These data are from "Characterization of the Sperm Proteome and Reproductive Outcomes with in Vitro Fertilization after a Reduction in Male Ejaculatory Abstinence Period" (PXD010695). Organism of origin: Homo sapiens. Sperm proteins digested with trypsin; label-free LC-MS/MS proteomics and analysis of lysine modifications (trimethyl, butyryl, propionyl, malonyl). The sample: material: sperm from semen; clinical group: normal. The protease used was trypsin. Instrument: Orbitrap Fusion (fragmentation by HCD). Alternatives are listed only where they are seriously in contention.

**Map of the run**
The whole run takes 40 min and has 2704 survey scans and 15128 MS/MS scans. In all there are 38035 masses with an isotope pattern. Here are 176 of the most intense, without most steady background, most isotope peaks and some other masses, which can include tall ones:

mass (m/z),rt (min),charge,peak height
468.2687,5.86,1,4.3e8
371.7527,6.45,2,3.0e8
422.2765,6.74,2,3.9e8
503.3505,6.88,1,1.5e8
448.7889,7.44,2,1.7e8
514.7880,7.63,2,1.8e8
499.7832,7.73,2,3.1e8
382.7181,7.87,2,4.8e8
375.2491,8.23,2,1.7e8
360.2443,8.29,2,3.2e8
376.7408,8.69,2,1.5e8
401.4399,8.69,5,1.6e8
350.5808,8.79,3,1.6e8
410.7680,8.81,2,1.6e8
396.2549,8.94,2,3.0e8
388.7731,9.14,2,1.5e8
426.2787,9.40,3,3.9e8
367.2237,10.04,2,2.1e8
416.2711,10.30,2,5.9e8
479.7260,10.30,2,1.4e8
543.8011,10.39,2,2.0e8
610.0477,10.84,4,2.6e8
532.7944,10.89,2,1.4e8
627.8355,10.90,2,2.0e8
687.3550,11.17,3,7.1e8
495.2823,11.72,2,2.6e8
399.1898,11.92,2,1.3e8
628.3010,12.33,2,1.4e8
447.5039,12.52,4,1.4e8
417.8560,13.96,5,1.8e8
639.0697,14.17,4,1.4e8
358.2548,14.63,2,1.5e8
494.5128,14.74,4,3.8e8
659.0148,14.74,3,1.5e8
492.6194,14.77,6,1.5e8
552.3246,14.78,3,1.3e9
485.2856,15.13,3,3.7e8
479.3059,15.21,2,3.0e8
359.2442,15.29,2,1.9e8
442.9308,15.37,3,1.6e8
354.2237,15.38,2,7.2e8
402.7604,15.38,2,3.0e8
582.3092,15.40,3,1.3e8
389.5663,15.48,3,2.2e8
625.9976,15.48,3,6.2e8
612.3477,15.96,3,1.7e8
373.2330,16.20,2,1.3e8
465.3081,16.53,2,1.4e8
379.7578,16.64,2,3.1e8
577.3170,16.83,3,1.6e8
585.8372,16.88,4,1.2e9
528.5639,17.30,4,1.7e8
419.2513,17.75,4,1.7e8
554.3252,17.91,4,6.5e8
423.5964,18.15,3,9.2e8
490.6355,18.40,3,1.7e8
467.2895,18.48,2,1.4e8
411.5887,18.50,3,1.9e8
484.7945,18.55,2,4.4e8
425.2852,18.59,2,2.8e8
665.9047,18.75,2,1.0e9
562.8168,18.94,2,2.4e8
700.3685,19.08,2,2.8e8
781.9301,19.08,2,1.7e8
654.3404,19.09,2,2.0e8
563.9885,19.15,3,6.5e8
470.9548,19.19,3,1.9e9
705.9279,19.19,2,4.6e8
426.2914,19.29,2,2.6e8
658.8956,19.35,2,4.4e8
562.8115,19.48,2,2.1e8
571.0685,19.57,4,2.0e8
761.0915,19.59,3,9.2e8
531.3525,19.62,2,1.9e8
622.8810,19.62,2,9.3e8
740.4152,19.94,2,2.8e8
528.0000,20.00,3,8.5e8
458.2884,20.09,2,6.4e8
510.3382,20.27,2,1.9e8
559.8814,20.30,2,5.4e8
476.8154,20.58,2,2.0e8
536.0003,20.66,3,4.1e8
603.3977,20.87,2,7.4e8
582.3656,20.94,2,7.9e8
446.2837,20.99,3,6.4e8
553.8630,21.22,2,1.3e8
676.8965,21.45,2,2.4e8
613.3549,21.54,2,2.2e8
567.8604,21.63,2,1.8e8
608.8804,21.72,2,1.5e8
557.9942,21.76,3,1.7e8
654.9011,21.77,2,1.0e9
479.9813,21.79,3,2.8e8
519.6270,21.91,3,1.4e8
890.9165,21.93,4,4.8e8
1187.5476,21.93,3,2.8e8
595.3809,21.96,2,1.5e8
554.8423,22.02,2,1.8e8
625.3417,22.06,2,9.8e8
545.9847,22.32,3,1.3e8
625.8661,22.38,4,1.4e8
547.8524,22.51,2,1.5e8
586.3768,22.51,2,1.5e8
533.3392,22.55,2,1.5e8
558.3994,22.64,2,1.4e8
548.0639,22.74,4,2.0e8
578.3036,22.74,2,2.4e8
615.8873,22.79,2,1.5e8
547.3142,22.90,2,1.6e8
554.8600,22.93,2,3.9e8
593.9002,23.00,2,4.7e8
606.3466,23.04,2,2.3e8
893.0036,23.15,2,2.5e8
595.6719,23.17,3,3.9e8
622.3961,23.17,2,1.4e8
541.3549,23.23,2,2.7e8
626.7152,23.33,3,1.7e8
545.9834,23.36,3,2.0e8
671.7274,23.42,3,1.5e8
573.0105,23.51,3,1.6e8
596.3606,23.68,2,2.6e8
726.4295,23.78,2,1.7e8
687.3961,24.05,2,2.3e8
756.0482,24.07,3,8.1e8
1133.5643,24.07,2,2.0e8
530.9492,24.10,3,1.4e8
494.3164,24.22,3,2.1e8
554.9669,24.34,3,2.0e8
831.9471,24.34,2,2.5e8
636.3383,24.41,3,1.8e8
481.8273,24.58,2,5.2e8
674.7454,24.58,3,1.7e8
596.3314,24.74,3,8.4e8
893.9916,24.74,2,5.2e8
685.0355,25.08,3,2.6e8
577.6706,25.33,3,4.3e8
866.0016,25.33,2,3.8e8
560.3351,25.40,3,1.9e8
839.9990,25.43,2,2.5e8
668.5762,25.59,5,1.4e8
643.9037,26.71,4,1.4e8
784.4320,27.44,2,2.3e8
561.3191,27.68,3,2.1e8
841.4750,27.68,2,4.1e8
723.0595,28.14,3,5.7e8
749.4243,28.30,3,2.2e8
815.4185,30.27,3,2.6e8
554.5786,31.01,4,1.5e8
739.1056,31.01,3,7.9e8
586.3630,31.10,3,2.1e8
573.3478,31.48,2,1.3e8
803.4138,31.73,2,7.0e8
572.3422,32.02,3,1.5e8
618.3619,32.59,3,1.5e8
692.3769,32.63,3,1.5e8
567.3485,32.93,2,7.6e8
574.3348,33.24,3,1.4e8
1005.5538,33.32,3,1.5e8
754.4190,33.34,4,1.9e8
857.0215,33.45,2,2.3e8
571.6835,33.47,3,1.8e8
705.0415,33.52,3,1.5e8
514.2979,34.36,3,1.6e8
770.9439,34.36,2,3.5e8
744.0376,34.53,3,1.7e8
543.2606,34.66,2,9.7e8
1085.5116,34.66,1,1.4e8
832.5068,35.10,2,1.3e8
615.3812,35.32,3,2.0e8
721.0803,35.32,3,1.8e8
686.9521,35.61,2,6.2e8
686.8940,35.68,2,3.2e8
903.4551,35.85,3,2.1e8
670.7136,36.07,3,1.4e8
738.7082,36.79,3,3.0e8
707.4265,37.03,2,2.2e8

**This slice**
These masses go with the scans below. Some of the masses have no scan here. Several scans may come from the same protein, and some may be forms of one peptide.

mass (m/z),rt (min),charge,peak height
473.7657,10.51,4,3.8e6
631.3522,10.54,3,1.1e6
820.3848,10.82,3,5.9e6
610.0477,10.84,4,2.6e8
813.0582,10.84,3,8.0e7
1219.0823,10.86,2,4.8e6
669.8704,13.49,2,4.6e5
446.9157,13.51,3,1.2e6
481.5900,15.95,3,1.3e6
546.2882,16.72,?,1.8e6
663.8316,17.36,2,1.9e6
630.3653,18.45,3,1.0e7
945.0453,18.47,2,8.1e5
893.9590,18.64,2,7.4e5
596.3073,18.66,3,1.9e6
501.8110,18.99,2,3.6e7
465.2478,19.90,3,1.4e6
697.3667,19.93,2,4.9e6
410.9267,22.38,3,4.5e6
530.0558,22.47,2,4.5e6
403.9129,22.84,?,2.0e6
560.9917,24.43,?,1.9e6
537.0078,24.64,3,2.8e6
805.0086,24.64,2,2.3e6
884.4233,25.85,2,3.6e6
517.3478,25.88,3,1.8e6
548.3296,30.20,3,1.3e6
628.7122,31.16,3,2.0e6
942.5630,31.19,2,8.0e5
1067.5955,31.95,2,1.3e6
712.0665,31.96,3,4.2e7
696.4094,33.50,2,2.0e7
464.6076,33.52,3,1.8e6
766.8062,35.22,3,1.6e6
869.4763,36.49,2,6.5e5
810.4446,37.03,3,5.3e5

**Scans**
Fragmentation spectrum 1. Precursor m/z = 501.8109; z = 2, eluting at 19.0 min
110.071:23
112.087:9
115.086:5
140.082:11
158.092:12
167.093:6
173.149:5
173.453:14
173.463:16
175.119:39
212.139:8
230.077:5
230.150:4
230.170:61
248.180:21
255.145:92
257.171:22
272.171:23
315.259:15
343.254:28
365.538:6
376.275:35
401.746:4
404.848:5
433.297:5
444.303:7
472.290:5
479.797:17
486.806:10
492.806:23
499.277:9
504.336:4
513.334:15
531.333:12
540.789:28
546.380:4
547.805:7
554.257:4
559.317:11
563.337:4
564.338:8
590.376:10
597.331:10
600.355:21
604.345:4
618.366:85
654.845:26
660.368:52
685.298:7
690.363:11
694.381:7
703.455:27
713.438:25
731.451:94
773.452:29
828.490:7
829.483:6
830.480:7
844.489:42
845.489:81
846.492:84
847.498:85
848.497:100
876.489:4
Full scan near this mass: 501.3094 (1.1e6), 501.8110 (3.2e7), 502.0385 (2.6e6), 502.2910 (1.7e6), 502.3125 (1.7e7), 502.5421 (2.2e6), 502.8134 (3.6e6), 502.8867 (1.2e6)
Best match: (+229.16)-LTSSLPR
Certainty: very high
From: Protein MENT (MENT, Q9BUN1)
Peak identities:
- 175.119: y1
- 272.171: y2
- 472.290: y4
- 559.317: y5
- 660.368: y6
- 343.254: b1
- 444.303: b2
- 531.333: b3
- 618.366: b4
- 731.451: b5
- 158.092: y1-NH3
- 255.145: y2-NH3
- 600.355: b4-H2O
- 713.438: b5-H2O
- 315.259: a1
- 703.455: a5
- 492.806: p-H2O 2+
- 112.087: R-NH3 immonium
- 230.170: cleaved tag

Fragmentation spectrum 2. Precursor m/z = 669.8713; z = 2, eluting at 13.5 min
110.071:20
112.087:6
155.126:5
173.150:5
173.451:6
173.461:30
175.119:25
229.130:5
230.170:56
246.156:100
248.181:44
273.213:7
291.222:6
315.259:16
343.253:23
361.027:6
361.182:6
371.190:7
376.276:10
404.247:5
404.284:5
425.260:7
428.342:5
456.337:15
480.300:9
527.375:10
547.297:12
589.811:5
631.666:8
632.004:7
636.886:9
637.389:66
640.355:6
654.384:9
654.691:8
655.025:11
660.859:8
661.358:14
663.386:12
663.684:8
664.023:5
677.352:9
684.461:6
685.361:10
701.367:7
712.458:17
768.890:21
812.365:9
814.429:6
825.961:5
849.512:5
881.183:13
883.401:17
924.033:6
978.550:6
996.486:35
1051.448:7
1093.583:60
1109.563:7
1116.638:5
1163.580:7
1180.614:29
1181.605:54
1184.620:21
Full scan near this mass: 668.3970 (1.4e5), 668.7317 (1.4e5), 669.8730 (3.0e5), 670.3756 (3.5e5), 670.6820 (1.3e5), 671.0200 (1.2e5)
Best match: (+229.16)-ILAGQHEDAR
Certainty: very high
From: Protein Shroom3 (SHROOM3, Q8TF72)
Peak identities:
- 175.119: y1
- 246.156: y2
- 361.182: y3
- 812.365: y7
- 883.401: y8
- 996.486: y9
- 343.253: b1
- 456.337: b2
- 527.375: b3
- 712.458: b5
- 849.512: b6
- 425.260: b6 2+
- 978.550: b7
- 1093.583: b8
- 547.297: b8 2+
- 229.130: y2-NH3
- 315.259: a1
- 428.342: a2
- 684.461: a5
- 660.859: p-H2O 2+
- 661.358: p-NH3 2+
- 110.071: H immonium
- 112.087: R-NH3 immonium
- 230.170: cleaved tag

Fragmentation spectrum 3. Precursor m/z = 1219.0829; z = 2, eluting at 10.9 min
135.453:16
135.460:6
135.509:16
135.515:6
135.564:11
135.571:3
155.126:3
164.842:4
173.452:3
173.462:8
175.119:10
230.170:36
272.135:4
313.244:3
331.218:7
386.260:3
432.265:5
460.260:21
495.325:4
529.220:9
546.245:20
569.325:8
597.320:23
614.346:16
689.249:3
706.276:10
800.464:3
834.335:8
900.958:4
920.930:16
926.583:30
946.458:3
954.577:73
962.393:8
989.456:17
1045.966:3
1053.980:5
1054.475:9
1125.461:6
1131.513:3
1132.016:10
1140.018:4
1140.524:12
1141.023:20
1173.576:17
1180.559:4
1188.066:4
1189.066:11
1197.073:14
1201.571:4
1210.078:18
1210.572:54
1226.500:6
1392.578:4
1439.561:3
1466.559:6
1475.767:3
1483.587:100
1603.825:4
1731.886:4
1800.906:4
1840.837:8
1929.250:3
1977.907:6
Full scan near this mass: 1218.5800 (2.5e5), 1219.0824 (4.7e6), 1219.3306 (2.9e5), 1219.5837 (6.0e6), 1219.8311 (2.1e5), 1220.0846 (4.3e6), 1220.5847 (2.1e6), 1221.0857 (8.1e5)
Best match: (+229.16)-TEHK(+229.16)PC(+57.02)TYQQC(+57.02)PC(+57.02)NR
Certainty: very high
From: Protein MENT (MENT, Q9BUN1)
Peak identities:
- 175.119: y1
- 546.245: y4
- 706.276: y5
- 834.335: y6
- 962.393: y7
- 1125.461: y8
- 1226.500: y9
- 1483.587: y11
- 1840.837: y12
- 920.930: y12 2+
- 1977.907: y13
- 989.456: y13 2+
- 1053.980: y14 2+
- 331.218: b1
- 460.260: b2
- 597.320: b3
- 954.577: b4
- 1475.767: b8
- 1603.825: b9
- 1731.886: b10
- 946.458: b11 2+
- 1132.016: b14 2+
- 272.135: y2-NH3
- 529.220: y4-NH3
- 689.249: y5-NH3
- 1466.559: y11-NH3
- 432.265: a2
- 569.325: a3
- 926.583: a4
- 1210.078: p-H2O 2+
- 1210.572: p-NH3 2+
- 495.325: int(HK(+229.16))
- 230.170: cleaved tag
- 1054.475: y14 2+ isotope

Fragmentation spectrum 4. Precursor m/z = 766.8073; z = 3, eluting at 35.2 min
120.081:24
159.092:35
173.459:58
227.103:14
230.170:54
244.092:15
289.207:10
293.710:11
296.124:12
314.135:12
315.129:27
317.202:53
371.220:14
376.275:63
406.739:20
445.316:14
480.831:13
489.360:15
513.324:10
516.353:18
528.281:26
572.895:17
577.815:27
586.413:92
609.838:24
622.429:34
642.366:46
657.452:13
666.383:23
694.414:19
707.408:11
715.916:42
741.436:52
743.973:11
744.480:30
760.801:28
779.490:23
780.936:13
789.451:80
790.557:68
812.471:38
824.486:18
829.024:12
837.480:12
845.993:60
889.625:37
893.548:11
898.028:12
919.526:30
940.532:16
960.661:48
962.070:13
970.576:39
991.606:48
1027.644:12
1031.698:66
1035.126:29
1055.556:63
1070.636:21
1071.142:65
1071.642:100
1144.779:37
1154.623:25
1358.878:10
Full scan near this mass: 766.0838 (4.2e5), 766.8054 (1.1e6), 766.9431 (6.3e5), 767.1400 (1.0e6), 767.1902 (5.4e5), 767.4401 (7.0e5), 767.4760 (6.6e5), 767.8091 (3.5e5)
Best match: (+229.16)-SPVEVAQDVLAAVGK(+229.16)K(+229.16)
Certainty: very high
From: Dehydrogenase/reductase SDR family member 7B (DHRS7B, Q6IAN0)
Peak identities:
- 376.275: y1
- 790.557: y3
- 889.625: y4
- 445.316: y4 2+
- 960.661: y5
- 480.831: y5 2+
- 1031.698: y6
- 516.353: y6 2+
- 1144.779: y7
- 572.895: y7 2+
- 622.429: y8 2+
- 1358.878: y9
- 743.973: y10 2+
- 779.490: y11 2+
- 829.024: y12 2+
- 893.548: y13 2+
- 991.606: y15 2+
- 317.202: b1
- 513.324: b3
- 642.366: b4
- 741.436: b5
- 812.471: b6
- 940.532: b7
- 1055.556: b8
- 1154.623: b9
- 962.070: b15 2+
- 289.207: a1
- 760.801: p-H2O 3+
- 244.092: int(QD)
- 315.129: int(AQD)
- 230.170: cleaved tag

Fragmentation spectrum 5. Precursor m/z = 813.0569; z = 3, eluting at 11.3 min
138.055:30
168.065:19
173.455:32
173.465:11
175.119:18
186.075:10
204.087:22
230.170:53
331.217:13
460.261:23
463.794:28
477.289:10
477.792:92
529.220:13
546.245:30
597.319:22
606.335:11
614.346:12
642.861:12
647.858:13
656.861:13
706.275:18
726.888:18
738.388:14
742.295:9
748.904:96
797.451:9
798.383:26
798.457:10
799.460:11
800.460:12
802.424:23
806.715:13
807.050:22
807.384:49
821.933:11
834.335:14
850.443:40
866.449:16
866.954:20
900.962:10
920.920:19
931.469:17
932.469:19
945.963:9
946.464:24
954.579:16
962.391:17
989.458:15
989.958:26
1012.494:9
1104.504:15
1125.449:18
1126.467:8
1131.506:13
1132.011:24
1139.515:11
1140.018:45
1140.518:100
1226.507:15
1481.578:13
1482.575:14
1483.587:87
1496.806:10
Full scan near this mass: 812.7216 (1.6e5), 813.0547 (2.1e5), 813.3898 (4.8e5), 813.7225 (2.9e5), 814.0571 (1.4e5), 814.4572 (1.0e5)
The same neutral mass as scan 3, in a different charge state and at about the same time. The peaks in common include that scan's y5, y6, y7, y8, y9, y11, y12 2+ and y13 2+.
Best match: (+229.16)-TEHK(+229.16)PC(+57.02)TYQQC(+57.02)PC(+57.02)NR
Certainty: very high
From: Protein MENT (MENT, Q9BUN1)
Peak identities:
- 175.119: y1
- 546.245: y4
- 706.275: y5
- 834.335: y6
- 962.391: y7
- 1125.449: y8
- 1226.507: y9
- 1483.587: y11
- 742.295: y11 2+
- 920.920: y12 2+
- 989.458: y13 2+
- 331.217: b1
- 460.261: b2
- 597.319: b3
- 954.579: b4
- 477.792: b4 2+
- 606.335: b6 2+
- 656.861: b7 2+
- 738.388: b8 2+
- 802.424: b9 2+
- 866.449: b10 2+
- 946.464: b11 2+
- 529.220: y4-NH3
- 647.858: b7-H2O 2+
- 807.050: p-H2O 3+
- 807.384: p-NH3 3+
- 230.170: cleaved tag
- 866.954: b10 2+ isotope
- 989.958: y13 2+ isotope

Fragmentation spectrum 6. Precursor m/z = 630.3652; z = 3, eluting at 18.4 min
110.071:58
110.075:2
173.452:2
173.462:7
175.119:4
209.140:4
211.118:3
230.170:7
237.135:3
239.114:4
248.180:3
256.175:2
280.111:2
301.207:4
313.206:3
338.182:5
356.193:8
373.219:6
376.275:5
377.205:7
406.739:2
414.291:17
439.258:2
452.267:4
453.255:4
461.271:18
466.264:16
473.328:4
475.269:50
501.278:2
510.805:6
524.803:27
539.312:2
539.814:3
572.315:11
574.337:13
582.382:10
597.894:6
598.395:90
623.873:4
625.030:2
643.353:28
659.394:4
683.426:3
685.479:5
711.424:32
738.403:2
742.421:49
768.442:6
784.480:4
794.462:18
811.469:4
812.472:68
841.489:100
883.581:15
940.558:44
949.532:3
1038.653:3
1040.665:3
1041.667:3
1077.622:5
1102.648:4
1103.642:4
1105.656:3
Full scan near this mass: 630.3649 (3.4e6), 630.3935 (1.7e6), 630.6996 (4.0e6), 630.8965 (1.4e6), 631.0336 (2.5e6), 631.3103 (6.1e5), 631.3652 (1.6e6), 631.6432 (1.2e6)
Best match: (+229.16)-ALPAETHVVVAAQPTR
Certainty: very high
From: Actin-like protein 9 (ACTL9, Q8TC94)
Peak identities:
- 175.119: y1
- 373.219: y3
- 501.278: y4
- 572.315: y5
- 643.353: y6
- 742.421: y7
- 841.489: y8
- 940.558: y9
- 1077.622: y10
- 539.312: y10 2+
- 738.403: y14 2+
- 301.207: b1
- 414.291: b2
- 582.382: b4
- 711.424: b5
- 812.472: b6
- 949.532: b7
- 475.269: b7 2+
- 524.803: b8 2+
- 574.337: b9 2+
- 623.873: b10 2+
- 659.394: b11 2+
- 356.193: y3-NH3
- 794.462: b6-H2O
- 466.264: b7-H2O 2+
- 683.426: a5
- 784.480: a6
- 209.140: int(HV-CO)
- 211.118: int(TH-CO)
- 237.135: int(HV)
- 239.114: int(TH)
- 338.182: int(THV)
- 110.071: H immonium
- 230.170: cleaved tag
- 539.814: y10 2+ isotope

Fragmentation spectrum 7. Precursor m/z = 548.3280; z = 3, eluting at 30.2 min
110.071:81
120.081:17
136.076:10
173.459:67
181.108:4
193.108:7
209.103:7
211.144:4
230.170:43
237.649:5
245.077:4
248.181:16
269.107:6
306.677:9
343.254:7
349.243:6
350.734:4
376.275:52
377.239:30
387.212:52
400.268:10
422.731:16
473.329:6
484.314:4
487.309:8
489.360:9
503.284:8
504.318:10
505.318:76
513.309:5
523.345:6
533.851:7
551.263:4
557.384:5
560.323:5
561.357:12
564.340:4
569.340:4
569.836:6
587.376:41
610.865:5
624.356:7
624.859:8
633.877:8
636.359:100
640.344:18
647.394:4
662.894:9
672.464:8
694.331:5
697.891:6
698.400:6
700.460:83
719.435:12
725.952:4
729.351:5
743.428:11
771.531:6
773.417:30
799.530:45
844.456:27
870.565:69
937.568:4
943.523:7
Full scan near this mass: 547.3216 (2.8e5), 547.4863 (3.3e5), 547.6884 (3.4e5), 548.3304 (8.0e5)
Best match: (+229.16)-FPLLVAHMEK(+229.16)
Certainty: very high
From: E3 ubiquitin-protein ligase MYCBP2 (MYCBP2, O75592)
Peak identities:
- 376.275: y1
- 505.318: y2
- 636.359: y3
- 773.417: y4
- 387.212: y4 2+
- 844.456: y5
- 422.731: y5 2+
- 943.523: y6
- 633.877: y9 2+
- 377.239: b1
- 587.376: b3
- 700.460: b4
- 799.530: b5
- 870.565: b6
- 504.318: b7 2+
- 569.836: b8 2+
- 487.309: y2-H2O
- 349.243: a1
- 672.464: a4
- 771.531: a5
- 181.108: int(AH-CO)
- 209.103: int(AH)
- 211.144: int(PL)
- 269.107: int(HM)
- 110.071: H immonium
- 120.081: F immonium
- 230.170: cleaved tag

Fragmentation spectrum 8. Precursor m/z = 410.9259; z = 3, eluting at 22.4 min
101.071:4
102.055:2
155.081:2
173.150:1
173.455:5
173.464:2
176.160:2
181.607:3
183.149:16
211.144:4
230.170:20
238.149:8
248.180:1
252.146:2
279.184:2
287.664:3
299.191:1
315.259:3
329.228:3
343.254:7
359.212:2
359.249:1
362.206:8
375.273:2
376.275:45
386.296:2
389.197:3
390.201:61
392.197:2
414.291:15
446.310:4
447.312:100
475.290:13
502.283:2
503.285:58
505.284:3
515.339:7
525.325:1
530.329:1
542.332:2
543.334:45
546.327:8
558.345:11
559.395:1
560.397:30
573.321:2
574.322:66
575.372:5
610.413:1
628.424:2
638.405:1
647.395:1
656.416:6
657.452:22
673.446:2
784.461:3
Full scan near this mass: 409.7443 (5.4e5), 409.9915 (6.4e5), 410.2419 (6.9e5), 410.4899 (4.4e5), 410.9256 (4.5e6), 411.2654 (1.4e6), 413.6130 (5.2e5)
Best match: (+229.16)-SAWPLAK(+229.16)
Certainty: low
Close rivals: (+229.16)-MAAAPALK(+229.16) (very low)
From: Cyclic nucleotide-gated channel alpha-3 (CNGA3, Q16281), if the peptide is right
Peak identities (top candidate):
- 376.275: y1
- 447.312: y2
- 560.397: y3
- 657.452: y4
- 329.228: y4 2+
- 574.322: b3
- 784.461: b5
- 359.249: y1-NH3
- 546.327: a3
- 183.149: int(PL-CO)
- 211.144: int(PL)
- 230.170: cleaved tag

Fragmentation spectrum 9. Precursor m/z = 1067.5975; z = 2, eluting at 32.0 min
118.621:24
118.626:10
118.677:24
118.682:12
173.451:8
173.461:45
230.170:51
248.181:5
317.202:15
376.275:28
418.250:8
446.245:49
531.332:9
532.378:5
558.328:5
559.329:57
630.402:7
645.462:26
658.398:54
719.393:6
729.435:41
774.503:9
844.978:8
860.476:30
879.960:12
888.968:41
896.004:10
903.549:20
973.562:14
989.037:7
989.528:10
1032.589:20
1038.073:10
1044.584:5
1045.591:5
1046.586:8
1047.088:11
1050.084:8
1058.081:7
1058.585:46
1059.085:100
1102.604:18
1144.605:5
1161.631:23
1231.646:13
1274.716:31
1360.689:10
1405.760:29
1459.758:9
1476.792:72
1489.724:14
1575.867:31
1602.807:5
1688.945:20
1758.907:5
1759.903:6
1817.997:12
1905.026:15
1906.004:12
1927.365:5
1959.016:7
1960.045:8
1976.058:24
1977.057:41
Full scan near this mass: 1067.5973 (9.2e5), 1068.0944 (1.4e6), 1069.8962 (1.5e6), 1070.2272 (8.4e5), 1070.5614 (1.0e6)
Best match: (+229.16)-SELVAMLEEEELRK(+229.16)
Certainty: very high
From: ADP-ribosylation factor-like protein 1 (ARL1, P40616)
Peak identities:
- 376.275: y1
- 532.378: y2
- 645.462: y3
- 774.503: y4
- 903.549: y5
- 1032.589: y6
- 1161.631: y7
- 1274.716: y8
- 1405.760: y9
- 1476.792: y10
- 1575.867: y11
- 1688.945: y12
- 844.978: y12 2+
- 1817.997: y13
- 317.202: b1
- 446.245: b2
- 559.329: b3
- 658.398: b4
- 729.435: b5
- 860.476: b6
- 973.562: b7
- 1102.604: b8
- 1231.646: b9
- 1360.689: b10
- 1489.724: b11
- 1602.807: b12
- 1758.907: b13
- 879.960: b13 2+
- 1144.605: y7-NH3
- 1459.758: y10-NH3
- 418.250: a2
- 531.332: a3
- 630.402: a4
- 1058.585: p-H2O 2+
- 1059.085: p-NH3 2+
- 230.170: cleaved tag
- 1759.903: b13 isotope

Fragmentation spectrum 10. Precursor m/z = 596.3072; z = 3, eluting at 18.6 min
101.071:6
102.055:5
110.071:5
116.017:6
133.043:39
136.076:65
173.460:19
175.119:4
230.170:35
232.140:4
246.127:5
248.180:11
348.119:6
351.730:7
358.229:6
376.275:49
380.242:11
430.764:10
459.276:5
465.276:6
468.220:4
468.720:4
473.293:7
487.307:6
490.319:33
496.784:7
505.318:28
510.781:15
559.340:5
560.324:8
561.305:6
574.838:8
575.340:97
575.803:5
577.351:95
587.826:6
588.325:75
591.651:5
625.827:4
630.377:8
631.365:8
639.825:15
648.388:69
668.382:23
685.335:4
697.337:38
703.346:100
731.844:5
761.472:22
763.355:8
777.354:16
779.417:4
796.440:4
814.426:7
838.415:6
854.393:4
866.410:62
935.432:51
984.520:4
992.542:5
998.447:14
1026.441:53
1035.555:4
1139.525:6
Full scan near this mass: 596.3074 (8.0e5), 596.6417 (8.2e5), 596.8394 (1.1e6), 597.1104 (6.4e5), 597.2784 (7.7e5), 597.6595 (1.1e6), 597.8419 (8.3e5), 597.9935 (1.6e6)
Best match: (+229.16)-QTEDYC(+57.02)LASNK(+229.16)
Certainty: very high
From: Kunitz-type protease inhibitor 1 (SPINT1, O43278)
Peak identities:
- 376.275: y1
- 490.319: y2
- 577.351: y3
- 648.388: y4
- 761.472: y5
- 358.229: b1
- 459.276: b2
- 588.325: b3
- 703.346: b4
- 866.410: b5
- 1026.441: b6
- 1139.525: b7
- 473.293: y2-NH3
- 559.340: y3-H2O
- 630.377: y4-H2O
- 631.365: y4-NH3
- 685.335: b4-H2O
- 560.324: a3
- 838.415: a5
- 998.447: a6
- 101.071: Q immonium
- 102.055: E immonium
- 133.043: C(cam) immonium
- 136.076: Y immonium
- 230.170: cleaved tag

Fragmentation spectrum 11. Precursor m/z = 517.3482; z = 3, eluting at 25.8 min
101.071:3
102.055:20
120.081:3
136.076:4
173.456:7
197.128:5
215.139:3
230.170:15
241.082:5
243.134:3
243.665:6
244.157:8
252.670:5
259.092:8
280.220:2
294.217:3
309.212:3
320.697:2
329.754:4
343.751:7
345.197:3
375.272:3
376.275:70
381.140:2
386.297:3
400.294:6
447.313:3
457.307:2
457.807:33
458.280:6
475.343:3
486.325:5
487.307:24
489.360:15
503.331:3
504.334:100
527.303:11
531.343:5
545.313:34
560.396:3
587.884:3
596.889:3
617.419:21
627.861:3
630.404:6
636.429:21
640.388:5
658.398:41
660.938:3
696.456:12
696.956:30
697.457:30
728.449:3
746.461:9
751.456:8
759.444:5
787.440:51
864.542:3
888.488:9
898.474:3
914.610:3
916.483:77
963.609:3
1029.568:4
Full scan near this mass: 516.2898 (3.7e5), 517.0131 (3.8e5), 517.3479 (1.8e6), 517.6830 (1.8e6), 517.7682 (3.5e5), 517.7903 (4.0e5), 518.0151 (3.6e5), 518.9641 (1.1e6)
Best match: (+229.16)-K(+229.16)VIDFIK(+229.16)
Certainty: very high
From: Izumo sperm-egg fusion protein 1 (IZUMO1, Q8IYV9)
Peak identities:
- 376.275: y1
- 489.360: y2
- 636.429: y3
- 751.456: y4
- 864.542: y5
- 963.609: y6
- 294.217: b1 2+
- 343.751: b2 2+
- 400.294: b3 2+
- 914.610: b4
- 457.807: b4 2+
- 531.343: b5 2+
- 587.884: b6 2+
- 120.081: F immonium
- 230.170: cleaved tag

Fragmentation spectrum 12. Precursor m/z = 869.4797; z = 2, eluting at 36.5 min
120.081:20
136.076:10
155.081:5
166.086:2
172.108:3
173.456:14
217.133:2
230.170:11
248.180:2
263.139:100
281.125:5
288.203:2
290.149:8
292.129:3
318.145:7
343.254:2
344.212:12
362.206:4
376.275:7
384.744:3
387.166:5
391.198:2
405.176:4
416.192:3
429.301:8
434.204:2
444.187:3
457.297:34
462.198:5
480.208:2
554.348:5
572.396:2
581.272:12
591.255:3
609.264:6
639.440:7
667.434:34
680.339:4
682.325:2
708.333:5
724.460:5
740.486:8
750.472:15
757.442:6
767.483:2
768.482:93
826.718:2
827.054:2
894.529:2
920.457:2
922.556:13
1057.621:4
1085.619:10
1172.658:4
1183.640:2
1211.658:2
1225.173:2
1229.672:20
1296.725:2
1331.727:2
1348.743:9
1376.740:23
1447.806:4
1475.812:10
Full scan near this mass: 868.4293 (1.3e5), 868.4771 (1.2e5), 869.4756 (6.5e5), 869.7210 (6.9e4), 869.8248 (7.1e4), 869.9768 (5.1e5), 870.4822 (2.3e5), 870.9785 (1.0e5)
Best match: (+229.16)-NLPITPGYSGFVPF
Certainty: high
From: Sperm-associated microtubule inner protein 5 (SPMIP5, Q8WW14)
Peak identities:
- 166.086: y1
- 263.139: y2
- 362.206: y3
- 344.212: b1
- 457.297: b2
- 554.348: b3
- 667.434: b4
- 768.482: b5
- 922.556: b7
- 1085.619: b8
- 1172.658: b9
- 1229.672: b10
- 1376.740: b11
- 1475.812: b12
- 750.472: b5-H2O
- 1211.658: b10-H2O
- 429.301: a2
- 639.440: a4
- 740.486: a5
- 1057.621: a8
- 1348.743: a11
- 1447.806: a12
- 155.081: int(PG)
- 292.129: int(SGF)
- 318.145: int(PGY)
- 391.198: int(SGFV)
- 405.176: int(PGYS)
- 462.198: int(PGYSG)
- 609.264: int(PGYSGF)
- 120.081: F immonium
- 136.076: Y immonium
- 230.170: cleaved tag

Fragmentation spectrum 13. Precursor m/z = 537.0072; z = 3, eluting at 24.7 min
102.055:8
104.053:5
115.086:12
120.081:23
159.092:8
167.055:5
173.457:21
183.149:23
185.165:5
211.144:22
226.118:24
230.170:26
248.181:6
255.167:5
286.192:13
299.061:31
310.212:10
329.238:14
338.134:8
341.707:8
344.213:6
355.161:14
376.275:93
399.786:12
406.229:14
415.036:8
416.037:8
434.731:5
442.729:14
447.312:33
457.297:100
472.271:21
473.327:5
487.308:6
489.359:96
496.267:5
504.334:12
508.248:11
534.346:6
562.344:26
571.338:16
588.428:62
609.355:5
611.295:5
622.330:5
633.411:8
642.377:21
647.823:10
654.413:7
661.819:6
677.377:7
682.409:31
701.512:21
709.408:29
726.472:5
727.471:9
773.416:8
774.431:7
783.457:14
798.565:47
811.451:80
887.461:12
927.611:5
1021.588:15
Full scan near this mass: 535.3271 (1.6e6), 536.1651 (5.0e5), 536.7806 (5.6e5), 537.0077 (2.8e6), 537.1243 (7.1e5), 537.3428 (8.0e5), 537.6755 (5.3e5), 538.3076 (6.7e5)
Best match: (+229.16)-VQPQEPLVLK(+229.16)
Certainty: very high
From: Kunitz-type protease inhibitor 1 (SPINT1, O43278)
Peak identities:
- 376.275: y1
- 489.359: y2
- 588.428: y3
- 701.512: y4
- 798.565: y5
- 399.786: y5 2+
- 927.611: y6
- 329.238: b1
- 457.297: b2
- 682.409: b4
- 811.451: b5
- 1021.588: b7
- 654.413: a4
- 783.457: a5
- 183.149: int(PL-CO)
- 211.144: int(PL)
- 226.118: int(QP)
- 310.212: int(PLV)
- 355.161: int(PQE)
- 102.055: E immonium
- 230.170: cleaved tag

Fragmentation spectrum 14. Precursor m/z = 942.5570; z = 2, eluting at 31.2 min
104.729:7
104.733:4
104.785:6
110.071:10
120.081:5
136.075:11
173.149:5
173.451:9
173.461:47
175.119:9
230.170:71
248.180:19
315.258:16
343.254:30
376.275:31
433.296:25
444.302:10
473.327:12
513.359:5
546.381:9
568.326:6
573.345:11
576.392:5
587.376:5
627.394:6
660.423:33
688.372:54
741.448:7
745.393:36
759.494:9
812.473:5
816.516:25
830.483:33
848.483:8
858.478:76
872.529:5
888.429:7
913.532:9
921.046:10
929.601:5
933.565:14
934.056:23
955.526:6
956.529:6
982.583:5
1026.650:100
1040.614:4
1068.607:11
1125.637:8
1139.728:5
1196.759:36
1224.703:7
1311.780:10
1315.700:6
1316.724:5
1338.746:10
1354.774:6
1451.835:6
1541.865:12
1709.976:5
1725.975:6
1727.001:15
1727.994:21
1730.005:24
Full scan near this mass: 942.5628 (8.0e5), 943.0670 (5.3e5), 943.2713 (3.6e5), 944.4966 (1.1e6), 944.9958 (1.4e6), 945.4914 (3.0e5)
Best match: (+229.16)-LTEDGLPLGVNLGK(+229.16)
Certainty: high
From: Dihydroorotate dehydrogenase (quinone), mitochondrial (DHODH, Q02127)
Peak identities:
- 376.275: y1
- 433.296: y2
- 546.381: y3
- 660.423: y4
- 759.494: y5
- 816.516: y6
- 929.601: y7
- 1026.650: y8
- 1139.728: y9
- 1196.759: y10
- 1311.780: y11
- 1541.865: y13
- 343.254: b1
- 444.302: b2
- 573.345: b3
- 688.372: b4
- 745.393: b5
- 858.478: b6
- 955.526: b7
- 1068.607: b8
- 1125.637: b9
- 1224.703: b10
- 1338.746: b11
- 1451.835: b12
- 315.258: a1
- 830.483: a6
- 1040.614: a8
- 933.565: p-H2O 2+
- 934.056: p-NH3 2+
- 230.170: cleaved tag
- 956.529: b7 isotope

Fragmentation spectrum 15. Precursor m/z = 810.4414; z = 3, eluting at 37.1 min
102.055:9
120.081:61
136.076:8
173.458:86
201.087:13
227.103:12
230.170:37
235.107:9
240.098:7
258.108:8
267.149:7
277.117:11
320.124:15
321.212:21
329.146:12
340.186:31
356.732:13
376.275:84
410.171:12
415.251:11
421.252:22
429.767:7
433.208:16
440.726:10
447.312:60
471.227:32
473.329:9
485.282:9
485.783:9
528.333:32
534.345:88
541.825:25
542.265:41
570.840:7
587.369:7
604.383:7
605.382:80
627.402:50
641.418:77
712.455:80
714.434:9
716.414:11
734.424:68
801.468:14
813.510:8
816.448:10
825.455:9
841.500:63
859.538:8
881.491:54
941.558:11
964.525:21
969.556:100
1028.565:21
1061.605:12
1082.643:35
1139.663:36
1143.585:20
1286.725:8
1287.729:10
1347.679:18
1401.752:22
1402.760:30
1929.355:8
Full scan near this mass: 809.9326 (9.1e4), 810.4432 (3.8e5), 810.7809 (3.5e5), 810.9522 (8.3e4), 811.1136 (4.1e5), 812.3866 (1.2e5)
Best match: (+229.16)-GQLLAEQLGFDFFEASAK(+229.16)
Certainty: very high
From: Ras-related protein Rab-3B (RAB3B, P20337)
Peak identities:
- 376.275: y1
- 447.312: y2
- 534.345: y3
- 605.382: y4
- 734.424: y5
- 881.491: y6
- 1028.565: y7
- 1143.585: y8
- 1347.679: y10
- 415.251: b2
- 528.333: b3
- 641.418: b4
- 712.455: b5
- 841.500: b6
- 969.556: b7
- 1082.643: b8
- 1139.663: b9
- 1286.725: b10
- 1401.752: b11
- 587.369: y4-H2O
- 716.414: y5-H2O
- 941.558: a7
- 201.087: int(AE)
- 240.098: int(EQ-H2O)
- 258.108: int(EQ)
- 277.117: int(FE)
- 320.124: int(GFD)
- 329.146: int(AEQ)
- 410.171: int(FDF)
- 433.208: int(LGFD)
- 102.055: E immonium
- 120.081: F immonium
- 230.170: cleaved tag
- 1287.729: b10 isotope
- 1402.760: b11 isotope

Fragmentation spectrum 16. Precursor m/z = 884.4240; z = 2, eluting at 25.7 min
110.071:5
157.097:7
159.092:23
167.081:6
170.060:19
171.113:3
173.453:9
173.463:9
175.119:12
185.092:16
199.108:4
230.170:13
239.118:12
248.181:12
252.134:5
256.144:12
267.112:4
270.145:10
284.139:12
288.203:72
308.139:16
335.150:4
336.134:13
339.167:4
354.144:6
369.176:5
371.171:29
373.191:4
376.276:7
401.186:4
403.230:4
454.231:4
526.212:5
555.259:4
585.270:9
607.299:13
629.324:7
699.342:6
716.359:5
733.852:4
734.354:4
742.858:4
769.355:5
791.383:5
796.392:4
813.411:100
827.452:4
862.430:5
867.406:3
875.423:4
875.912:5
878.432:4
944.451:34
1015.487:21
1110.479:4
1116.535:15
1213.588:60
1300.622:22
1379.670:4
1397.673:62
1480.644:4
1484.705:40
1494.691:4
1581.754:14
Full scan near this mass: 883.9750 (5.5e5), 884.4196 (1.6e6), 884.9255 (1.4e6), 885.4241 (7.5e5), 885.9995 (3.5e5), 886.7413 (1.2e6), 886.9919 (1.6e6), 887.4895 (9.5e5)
Best match: WPSPSPTAMPSPEDLR
Certainty: very high
From: Protein MENT (MENT, Q9BUN1)
Peak identities:
- 175.119: y1
- 288.203: y2
- 403.230: y3
- 629.324: y5
- 716.359: y6
- 813.411: y7
- 944.451: y8
- 1015.487: y9
- 1116.535: y10
- 1213.588: y11
- 607.299: y11 2+
- 1300.622: y12
- 1397.673: y13
- 699.342: y13 2+
- 1484.705: y14
- 742.858: y14 2+
- 1581.754: y15
- 791.383: y15 2+
- 284.139: b2
- 371.171: b3
- 555.259: b5
- 1480.644: b14
- 1379.670: y13-H2O
- 733.852: y14-H2O 2+
- 256.144: a2
- 875.423: p-H2O 2+
- 875.912: p-NH3 2+
- 157.097: int(PS-CO)
- 167.081: int(PS-H2O)
- 171.113: int(PT-CO)
- 185.092: int(PS)
- 199.108: int(PT)
- 252.134: int(PTA-H2O)
- 270.145: int(PTA)
- 369.176: int(PSPS)
- 401.186: int(PTAM)
- 454.231: int(PSPTA)
- 526.212: int(PSPED)
- 585.270: int(PSPTAM)
- 159.092: W immonium
- 734.354: y14-H2O 2+ isotope

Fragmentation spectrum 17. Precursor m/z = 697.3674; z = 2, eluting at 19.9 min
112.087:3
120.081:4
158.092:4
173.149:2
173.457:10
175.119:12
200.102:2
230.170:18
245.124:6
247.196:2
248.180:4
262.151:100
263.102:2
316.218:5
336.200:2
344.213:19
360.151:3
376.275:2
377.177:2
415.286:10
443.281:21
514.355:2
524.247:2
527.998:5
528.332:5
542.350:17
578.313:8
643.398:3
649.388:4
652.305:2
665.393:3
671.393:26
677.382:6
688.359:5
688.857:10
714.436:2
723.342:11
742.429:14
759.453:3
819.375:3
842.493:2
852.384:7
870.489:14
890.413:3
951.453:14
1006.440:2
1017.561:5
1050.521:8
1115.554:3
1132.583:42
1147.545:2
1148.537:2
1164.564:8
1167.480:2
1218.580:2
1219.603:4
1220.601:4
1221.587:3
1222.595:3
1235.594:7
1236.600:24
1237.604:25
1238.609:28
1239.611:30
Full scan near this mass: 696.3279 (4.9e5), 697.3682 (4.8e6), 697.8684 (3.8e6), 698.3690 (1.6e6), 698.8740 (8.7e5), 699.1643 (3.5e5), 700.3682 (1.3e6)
Best match: (+229.16)-NVVEAQFDSR
Certainty: very high
From: Carboxypeptidase B (CPB1, P15086)
Peak identities:
- 175.119: y1
- 262.151: y2
- 377.177: y3
- 524.247: y4
- 652.305: y5
- 723.342: y6
- 852.384: y7
- 951.453: y8
- 1050.521: y9
- 344.213: b1
- 443.281: b2
- 542.350: b3
- 671.393: b4
- 742.429: b5
- 870.489: b6
- 1017.561: b7
- 1132.583: b8
- 158.092: y1-NH3
- 245.124: y2-NH3
- 360.151: y3-NH3
- 1115.554: b8-NH3
- 316.218: a1
- 415.286: a2
- 514.355: a3
- 643.398: a4
- 714.436: a5
- 842.493: a6
- 688.359: p-H2O 2+
- 688.857: p-NH3 2+
- 200.102: int(AQ)
- 263.102: int(FD)
- 112.087: R-NH3 immonium
- 120.081: F immonium
- 230.170: cleaved tag

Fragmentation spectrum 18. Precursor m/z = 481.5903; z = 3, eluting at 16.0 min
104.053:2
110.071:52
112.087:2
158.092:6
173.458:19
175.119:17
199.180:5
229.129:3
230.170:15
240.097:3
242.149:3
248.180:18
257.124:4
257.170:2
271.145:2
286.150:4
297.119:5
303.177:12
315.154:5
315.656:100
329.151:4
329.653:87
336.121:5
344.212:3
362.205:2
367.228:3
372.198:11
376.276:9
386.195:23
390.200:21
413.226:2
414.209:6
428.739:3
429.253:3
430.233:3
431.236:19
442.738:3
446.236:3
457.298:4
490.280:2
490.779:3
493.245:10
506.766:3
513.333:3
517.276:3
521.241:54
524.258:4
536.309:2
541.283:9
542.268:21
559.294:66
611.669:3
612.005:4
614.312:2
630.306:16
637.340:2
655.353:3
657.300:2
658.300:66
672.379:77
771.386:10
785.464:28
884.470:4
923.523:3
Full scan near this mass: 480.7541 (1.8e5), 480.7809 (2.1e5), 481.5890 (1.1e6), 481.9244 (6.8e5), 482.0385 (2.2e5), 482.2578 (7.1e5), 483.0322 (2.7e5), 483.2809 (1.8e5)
Best match: (+229.16)-C(+57.02)MHLIQQGAR
Certainty: very high
From: O-phosphoseryl-tRNA(Sec) selenium transferase (SEPSECS, Q9HD40)
Peak identities:
- 175.119: y1
- 303.177: y3
- 431.236: y4
- 559.294: y5
- 672.379: y6
- 785.464: y7
- 390.200: b1
- 521.241: b2
- 658.300: b3
- 329.653: b3 2+
- 771.386: b4
- 386.195: b4 2+
- 884.470: b5
- 442.738: b5 2+
- 506.766: b6 2+
- 158.092: y1-NH3
- 229.129: y2-NH3
- 286.150: y3-NH3
- 413.226: y4-H2O
- 414.209: y4-NH3
- 542.268: y5-NH3
- 655.353: y6-NH3
- 362.205: a1
- 493.245: a2
- 630.306: a3
- 242.149: int(IQ)
- 257.124: int(QQ)
- 104.053: M immonium
- 110.071: H immonium
- 112.087: R-NH3 immonium
- 230.170: cleaved tag

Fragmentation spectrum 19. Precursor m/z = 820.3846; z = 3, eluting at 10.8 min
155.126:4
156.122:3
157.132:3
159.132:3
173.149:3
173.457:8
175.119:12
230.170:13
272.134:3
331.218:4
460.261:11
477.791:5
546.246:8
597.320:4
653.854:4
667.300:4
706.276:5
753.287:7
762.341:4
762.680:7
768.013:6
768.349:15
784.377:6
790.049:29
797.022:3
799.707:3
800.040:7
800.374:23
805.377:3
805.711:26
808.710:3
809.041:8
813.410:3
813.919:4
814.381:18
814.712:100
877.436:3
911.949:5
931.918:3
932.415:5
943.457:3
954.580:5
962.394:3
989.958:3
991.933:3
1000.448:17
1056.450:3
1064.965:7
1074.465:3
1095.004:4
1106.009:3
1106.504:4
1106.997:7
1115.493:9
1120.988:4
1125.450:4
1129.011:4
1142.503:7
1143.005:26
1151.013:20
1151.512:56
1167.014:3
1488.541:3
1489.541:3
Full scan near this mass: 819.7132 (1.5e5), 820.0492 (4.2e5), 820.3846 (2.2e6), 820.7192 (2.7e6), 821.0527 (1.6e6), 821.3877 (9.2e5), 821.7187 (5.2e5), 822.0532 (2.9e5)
Best match: unidentified

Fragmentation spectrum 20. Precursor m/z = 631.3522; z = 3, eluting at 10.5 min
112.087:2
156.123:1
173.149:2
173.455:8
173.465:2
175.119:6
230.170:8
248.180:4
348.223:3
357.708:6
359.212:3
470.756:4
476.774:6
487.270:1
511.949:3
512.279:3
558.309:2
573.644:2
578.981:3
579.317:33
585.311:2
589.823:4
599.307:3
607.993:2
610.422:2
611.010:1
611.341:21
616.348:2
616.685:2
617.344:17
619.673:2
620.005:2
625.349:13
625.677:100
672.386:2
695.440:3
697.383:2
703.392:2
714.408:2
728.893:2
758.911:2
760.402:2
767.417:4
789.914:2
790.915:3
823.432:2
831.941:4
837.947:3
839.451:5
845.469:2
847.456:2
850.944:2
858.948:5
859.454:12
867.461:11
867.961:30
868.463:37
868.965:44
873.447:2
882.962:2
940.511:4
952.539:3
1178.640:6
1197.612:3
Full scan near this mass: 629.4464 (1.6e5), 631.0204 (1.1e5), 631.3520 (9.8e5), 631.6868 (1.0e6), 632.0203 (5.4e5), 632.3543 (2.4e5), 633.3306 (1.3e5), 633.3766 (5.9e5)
Best match: (+229.16)-EQARPEQEYK(+229.16)R
Certainty: very high
From: Actin-like protein 9 (ACTL9, Q8TC94)
Peak identities:
- 175.119: y1
- 695.440: y3
- 348.223: y3 2+
- 952.539: y5
- 476.774: y5 2+
- 1178.640: y7
- 589.823: y7 2+
- 703.392: y9 2+
- 767.417: y10 2+
- 511.949: y10 3+
- 359.212: b1
- 487.270: b2
- 558.309: b3
- 714.408: b4
- 357.708: b4 2+
- 940.511: b6
- 470.756: b6 2+
- 1197.612: b8
- 599.307: b8 2+
- 758.911: y10-NH3 2+
- 697.383: b4-NH3
- 625.349: p-H2O 3+
- 625.677: p-NH3 3+
- 112.087: R-NH3 immonium
- 230.170: cleaved tag
- 512.279: y10 3+ isotope

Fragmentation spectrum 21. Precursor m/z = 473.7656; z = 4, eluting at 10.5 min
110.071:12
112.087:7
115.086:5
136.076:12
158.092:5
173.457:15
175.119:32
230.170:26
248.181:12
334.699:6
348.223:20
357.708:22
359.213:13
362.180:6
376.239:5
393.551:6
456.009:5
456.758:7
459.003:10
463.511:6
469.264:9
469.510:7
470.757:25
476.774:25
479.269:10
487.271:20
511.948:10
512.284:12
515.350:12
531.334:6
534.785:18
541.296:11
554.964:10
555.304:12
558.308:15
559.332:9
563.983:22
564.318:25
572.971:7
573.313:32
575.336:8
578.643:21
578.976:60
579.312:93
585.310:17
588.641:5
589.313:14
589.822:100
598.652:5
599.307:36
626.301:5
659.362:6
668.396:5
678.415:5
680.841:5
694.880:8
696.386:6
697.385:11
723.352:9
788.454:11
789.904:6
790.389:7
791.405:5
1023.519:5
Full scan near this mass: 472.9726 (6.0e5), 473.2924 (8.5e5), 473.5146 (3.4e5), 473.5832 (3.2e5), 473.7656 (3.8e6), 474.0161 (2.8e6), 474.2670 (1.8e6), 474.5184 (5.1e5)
The same neutral mass as scan 20, in a different charge state and at about the same time. The peaks in common include that scan's b4 2+, b6 2+, b8 2+, y1, y3 2+, y5 2+, y7 2+ and y10 3+.
Best match: (+229.16)-EQARPEQEYK(+229.16)R
Certainty: very high
From: Actin-like protein 9 (ACTL9, Q8TC94)
Peak identities:
- 175.119: y1
- 348.223: y3 2+
- 476.774: y5 2+
- 541.296: y6 2+
- 589.822: y7 2+
- 393.551: y7 3+
- 469.264: y9 3+
- 511.948: y10 3+
- 359.213: b1
- 487.271: b2
- 558.308: b3
- 357.708: b4 2+
- 470.757: b6 2+
- 534.785: b7 2+
- 599.307: b8 2+
- 680.841: b9 2+
- 573.313: b10 3+
- 158.092: y1-NH3
- 515.350: y2-NH3
- 678.415: y3-NH3
- 659.362: y8-NH3 2+
- 694.880: y9-NH3 2+
- 697.385: b4-NH3
- 469.510: p-NH3 4+
- 112.087: R-NH3 immonium
- 136.076: Y immonium
- 230.170: cleaved tag
- 512.284: y10 3+ isotope

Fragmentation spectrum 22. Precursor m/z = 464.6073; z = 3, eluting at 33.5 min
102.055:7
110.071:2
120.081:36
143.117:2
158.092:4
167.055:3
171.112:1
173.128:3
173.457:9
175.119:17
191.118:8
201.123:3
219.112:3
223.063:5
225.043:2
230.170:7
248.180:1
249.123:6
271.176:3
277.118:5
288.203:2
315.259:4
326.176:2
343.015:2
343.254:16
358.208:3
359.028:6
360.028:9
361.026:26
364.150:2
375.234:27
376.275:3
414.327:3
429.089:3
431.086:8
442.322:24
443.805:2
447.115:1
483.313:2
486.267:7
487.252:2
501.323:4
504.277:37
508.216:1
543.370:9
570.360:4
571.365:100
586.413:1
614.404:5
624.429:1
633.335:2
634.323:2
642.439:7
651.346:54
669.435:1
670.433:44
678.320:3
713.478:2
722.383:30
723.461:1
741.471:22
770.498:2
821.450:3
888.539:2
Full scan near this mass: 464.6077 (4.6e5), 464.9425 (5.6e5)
Best match: (+229.16)-LVEVAFESLR
Certainty: very high
From: Actin-like protein 9 (ACTL9, Q8TC94)
Peak identities:
- 175.119: y1
- 288.203: y2
- 375.234: y3
- 504.277: y4
- 651.346: y5
- 326.176: y5 2+
- 722.383: y6
- 821.450: y7
- 343.254: b1
- 442.322: b2
- 571.365: b3
- 670.433: b4
- 741.471: b5
- 888.539: b6
- 158.092: y1-NH3
- 271.176: y2-NH3
- 358.208: y3-NH3
- 486.267: y4-H2O
- 487.252: y4-NH3
- 633.335: y5-H2O
- 634.323: y5-NH3
- 723.461: b5-H2O
- 315.259: a1
- 414.327: a2
- 543.370: a3
- 642.439: a4
- 713.478: a5
- 143.117: int(VA-CO)
- 171.112: int(VA)
- 173.128: int(SL-CO)
- 191.118: int(AF-CO)
- 201.123: int(SL)
- 219.112: int(AF)
- 249.123: int(FE-CO)
- 277.118: int(FE)
- 364.150: int(FES)
- 102.055: E immonium
- 120.081: F immonium
- 230.170: cleaved tag

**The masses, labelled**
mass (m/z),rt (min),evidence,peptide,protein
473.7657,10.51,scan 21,(+229.16)-EQARPEQEYK(+229.16)R,ACTL9
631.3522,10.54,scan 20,(+229.16)-EQARPEQEYK(+229.16)R,ACTL9
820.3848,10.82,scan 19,unknown,-
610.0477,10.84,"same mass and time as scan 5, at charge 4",(+229.16)-TEHK(+229.16)PC(+57.02)TYQQC(+57.02)PC(+57.02)NR,MENT
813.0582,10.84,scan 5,(+229.16)-TEHK(+229.16)PC(+57.02)TYQQC(+57.02)PC(+57.02)NR,MENT
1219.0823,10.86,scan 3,(+229.16)-TEHK(+229.16)PC(+57.02)TYQQC(+57.02)PC(+57.02)NR,MENT
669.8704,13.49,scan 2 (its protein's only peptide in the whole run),(+229.16)-ILAGQHEDAR,SHROOM3 (rests on one peptide)
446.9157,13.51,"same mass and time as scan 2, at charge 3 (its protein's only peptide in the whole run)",(+229.16)-ILAGQHEDAR,SHROOM3 (rests on one peptide)
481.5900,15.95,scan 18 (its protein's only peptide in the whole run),(+229.16)-C(+57.02)MHLIQQGAR,SEPSECS (rests on one peptide)
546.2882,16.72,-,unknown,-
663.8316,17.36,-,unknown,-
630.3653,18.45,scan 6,(+229.16)-ALPAETHVVVAAQPTR,ACTL9
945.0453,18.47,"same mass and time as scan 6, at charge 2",(+229.16)-ALPAETHVVVAAQPTR,ACTL9
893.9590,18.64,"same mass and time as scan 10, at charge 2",(+229.16)-QTEDYC(+57.02)LASNK(+229.16),SPINT1
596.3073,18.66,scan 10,(+229.16)-QTEDYC(+57.02)LASNK(+229.16),SPINT1
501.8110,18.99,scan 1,(+229.16)-LTSSLPR,MENT
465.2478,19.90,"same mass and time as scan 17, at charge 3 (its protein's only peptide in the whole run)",(+229.16)-NVVEAQFDSR,CPB1 (rests on one peptide)
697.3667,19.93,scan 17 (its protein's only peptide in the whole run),(+229.16)-NVVEAQFDSR,CPB1 (rests on one peptide)
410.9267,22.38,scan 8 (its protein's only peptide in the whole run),(+229.16)-SAWPLAK(+229.16) (uncertain),"CNGA3, if the peptide is right (rests on one peptide)"
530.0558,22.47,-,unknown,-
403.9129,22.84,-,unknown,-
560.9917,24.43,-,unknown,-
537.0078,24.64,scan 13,(+229.16)-VQPQEPLVLK(+229.16),SPINT1
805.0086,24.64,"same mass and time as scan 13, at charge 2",(+229.16)-VQPQEPLVLK(+229.16),SPINT1
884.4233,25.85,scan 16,WPSPSPTAMPSPEDLR,MENT
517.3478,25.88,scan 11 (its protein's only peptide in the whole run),(+229.16)-K(+229.16)VIDFIK(+229.16),IZUMO1 (rests on one peptide)
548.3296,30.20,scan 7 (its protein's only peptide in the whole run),(+229.16)-FPLLVAHMEK(+229.16),MYCBP2 (rests on one peptide)
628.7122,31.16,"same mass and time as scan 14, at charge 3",(+229.16)-LTEDGLPLGVNLGK(+229.16),DHODH
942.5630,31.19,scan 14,(+229.16)-LTEDGLPLGVNLGK(+229.16),DHODH
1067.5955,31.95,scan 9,(+229.16)-SELVAMLEEEELRK(+229.16),ARL1
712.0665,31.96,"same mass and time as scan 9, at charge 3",(+229.16)-SELVAMLEEEELRK(+229.16),ARL1
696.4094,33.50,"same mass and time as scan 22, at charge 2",(+229.16)-LVEVAFESLR,ACTL9
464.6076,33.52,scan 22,(+229.16)-LVEVAFESLR,ACTL9
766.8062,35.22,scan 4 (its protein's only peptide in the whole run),(+229.16)-SPVEVAQDVLAAVGK(+229.16)K(+229.16),DHRS7B (rests on one peptide)
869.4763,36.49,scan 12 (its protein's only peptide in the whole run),(+229.16)-NLPITPGYSGFVPF,SPMIP5 (rests on one peptide)
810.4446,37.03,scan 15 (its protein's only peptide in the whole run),(+229.16)-GQLLAEQLGFDFFEASAK(+229.16),RAB3B (rests on one peptide)

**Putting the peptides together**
- Scans 1, 3, 5 and 16: 3 peptides of Protein MENT (MENT, Q9BUN1). These scans cover residues 150-156, 185-200 and 243-257 of its 341 residues.
- Scans 6, 20, 21 and 22: 3 peptides of Actin-like protein 9 (ACTL9, Q8TC94). These scans cover residues 162-171, 268-278 and 361-376 of its 416 residues.
- Scans 10 and 13: 2 peptides of Kunitz-type protease inhibitor 1 (SPINT1, O43278). These scans cover residues 173-182 and 245-255 of its 529 residues.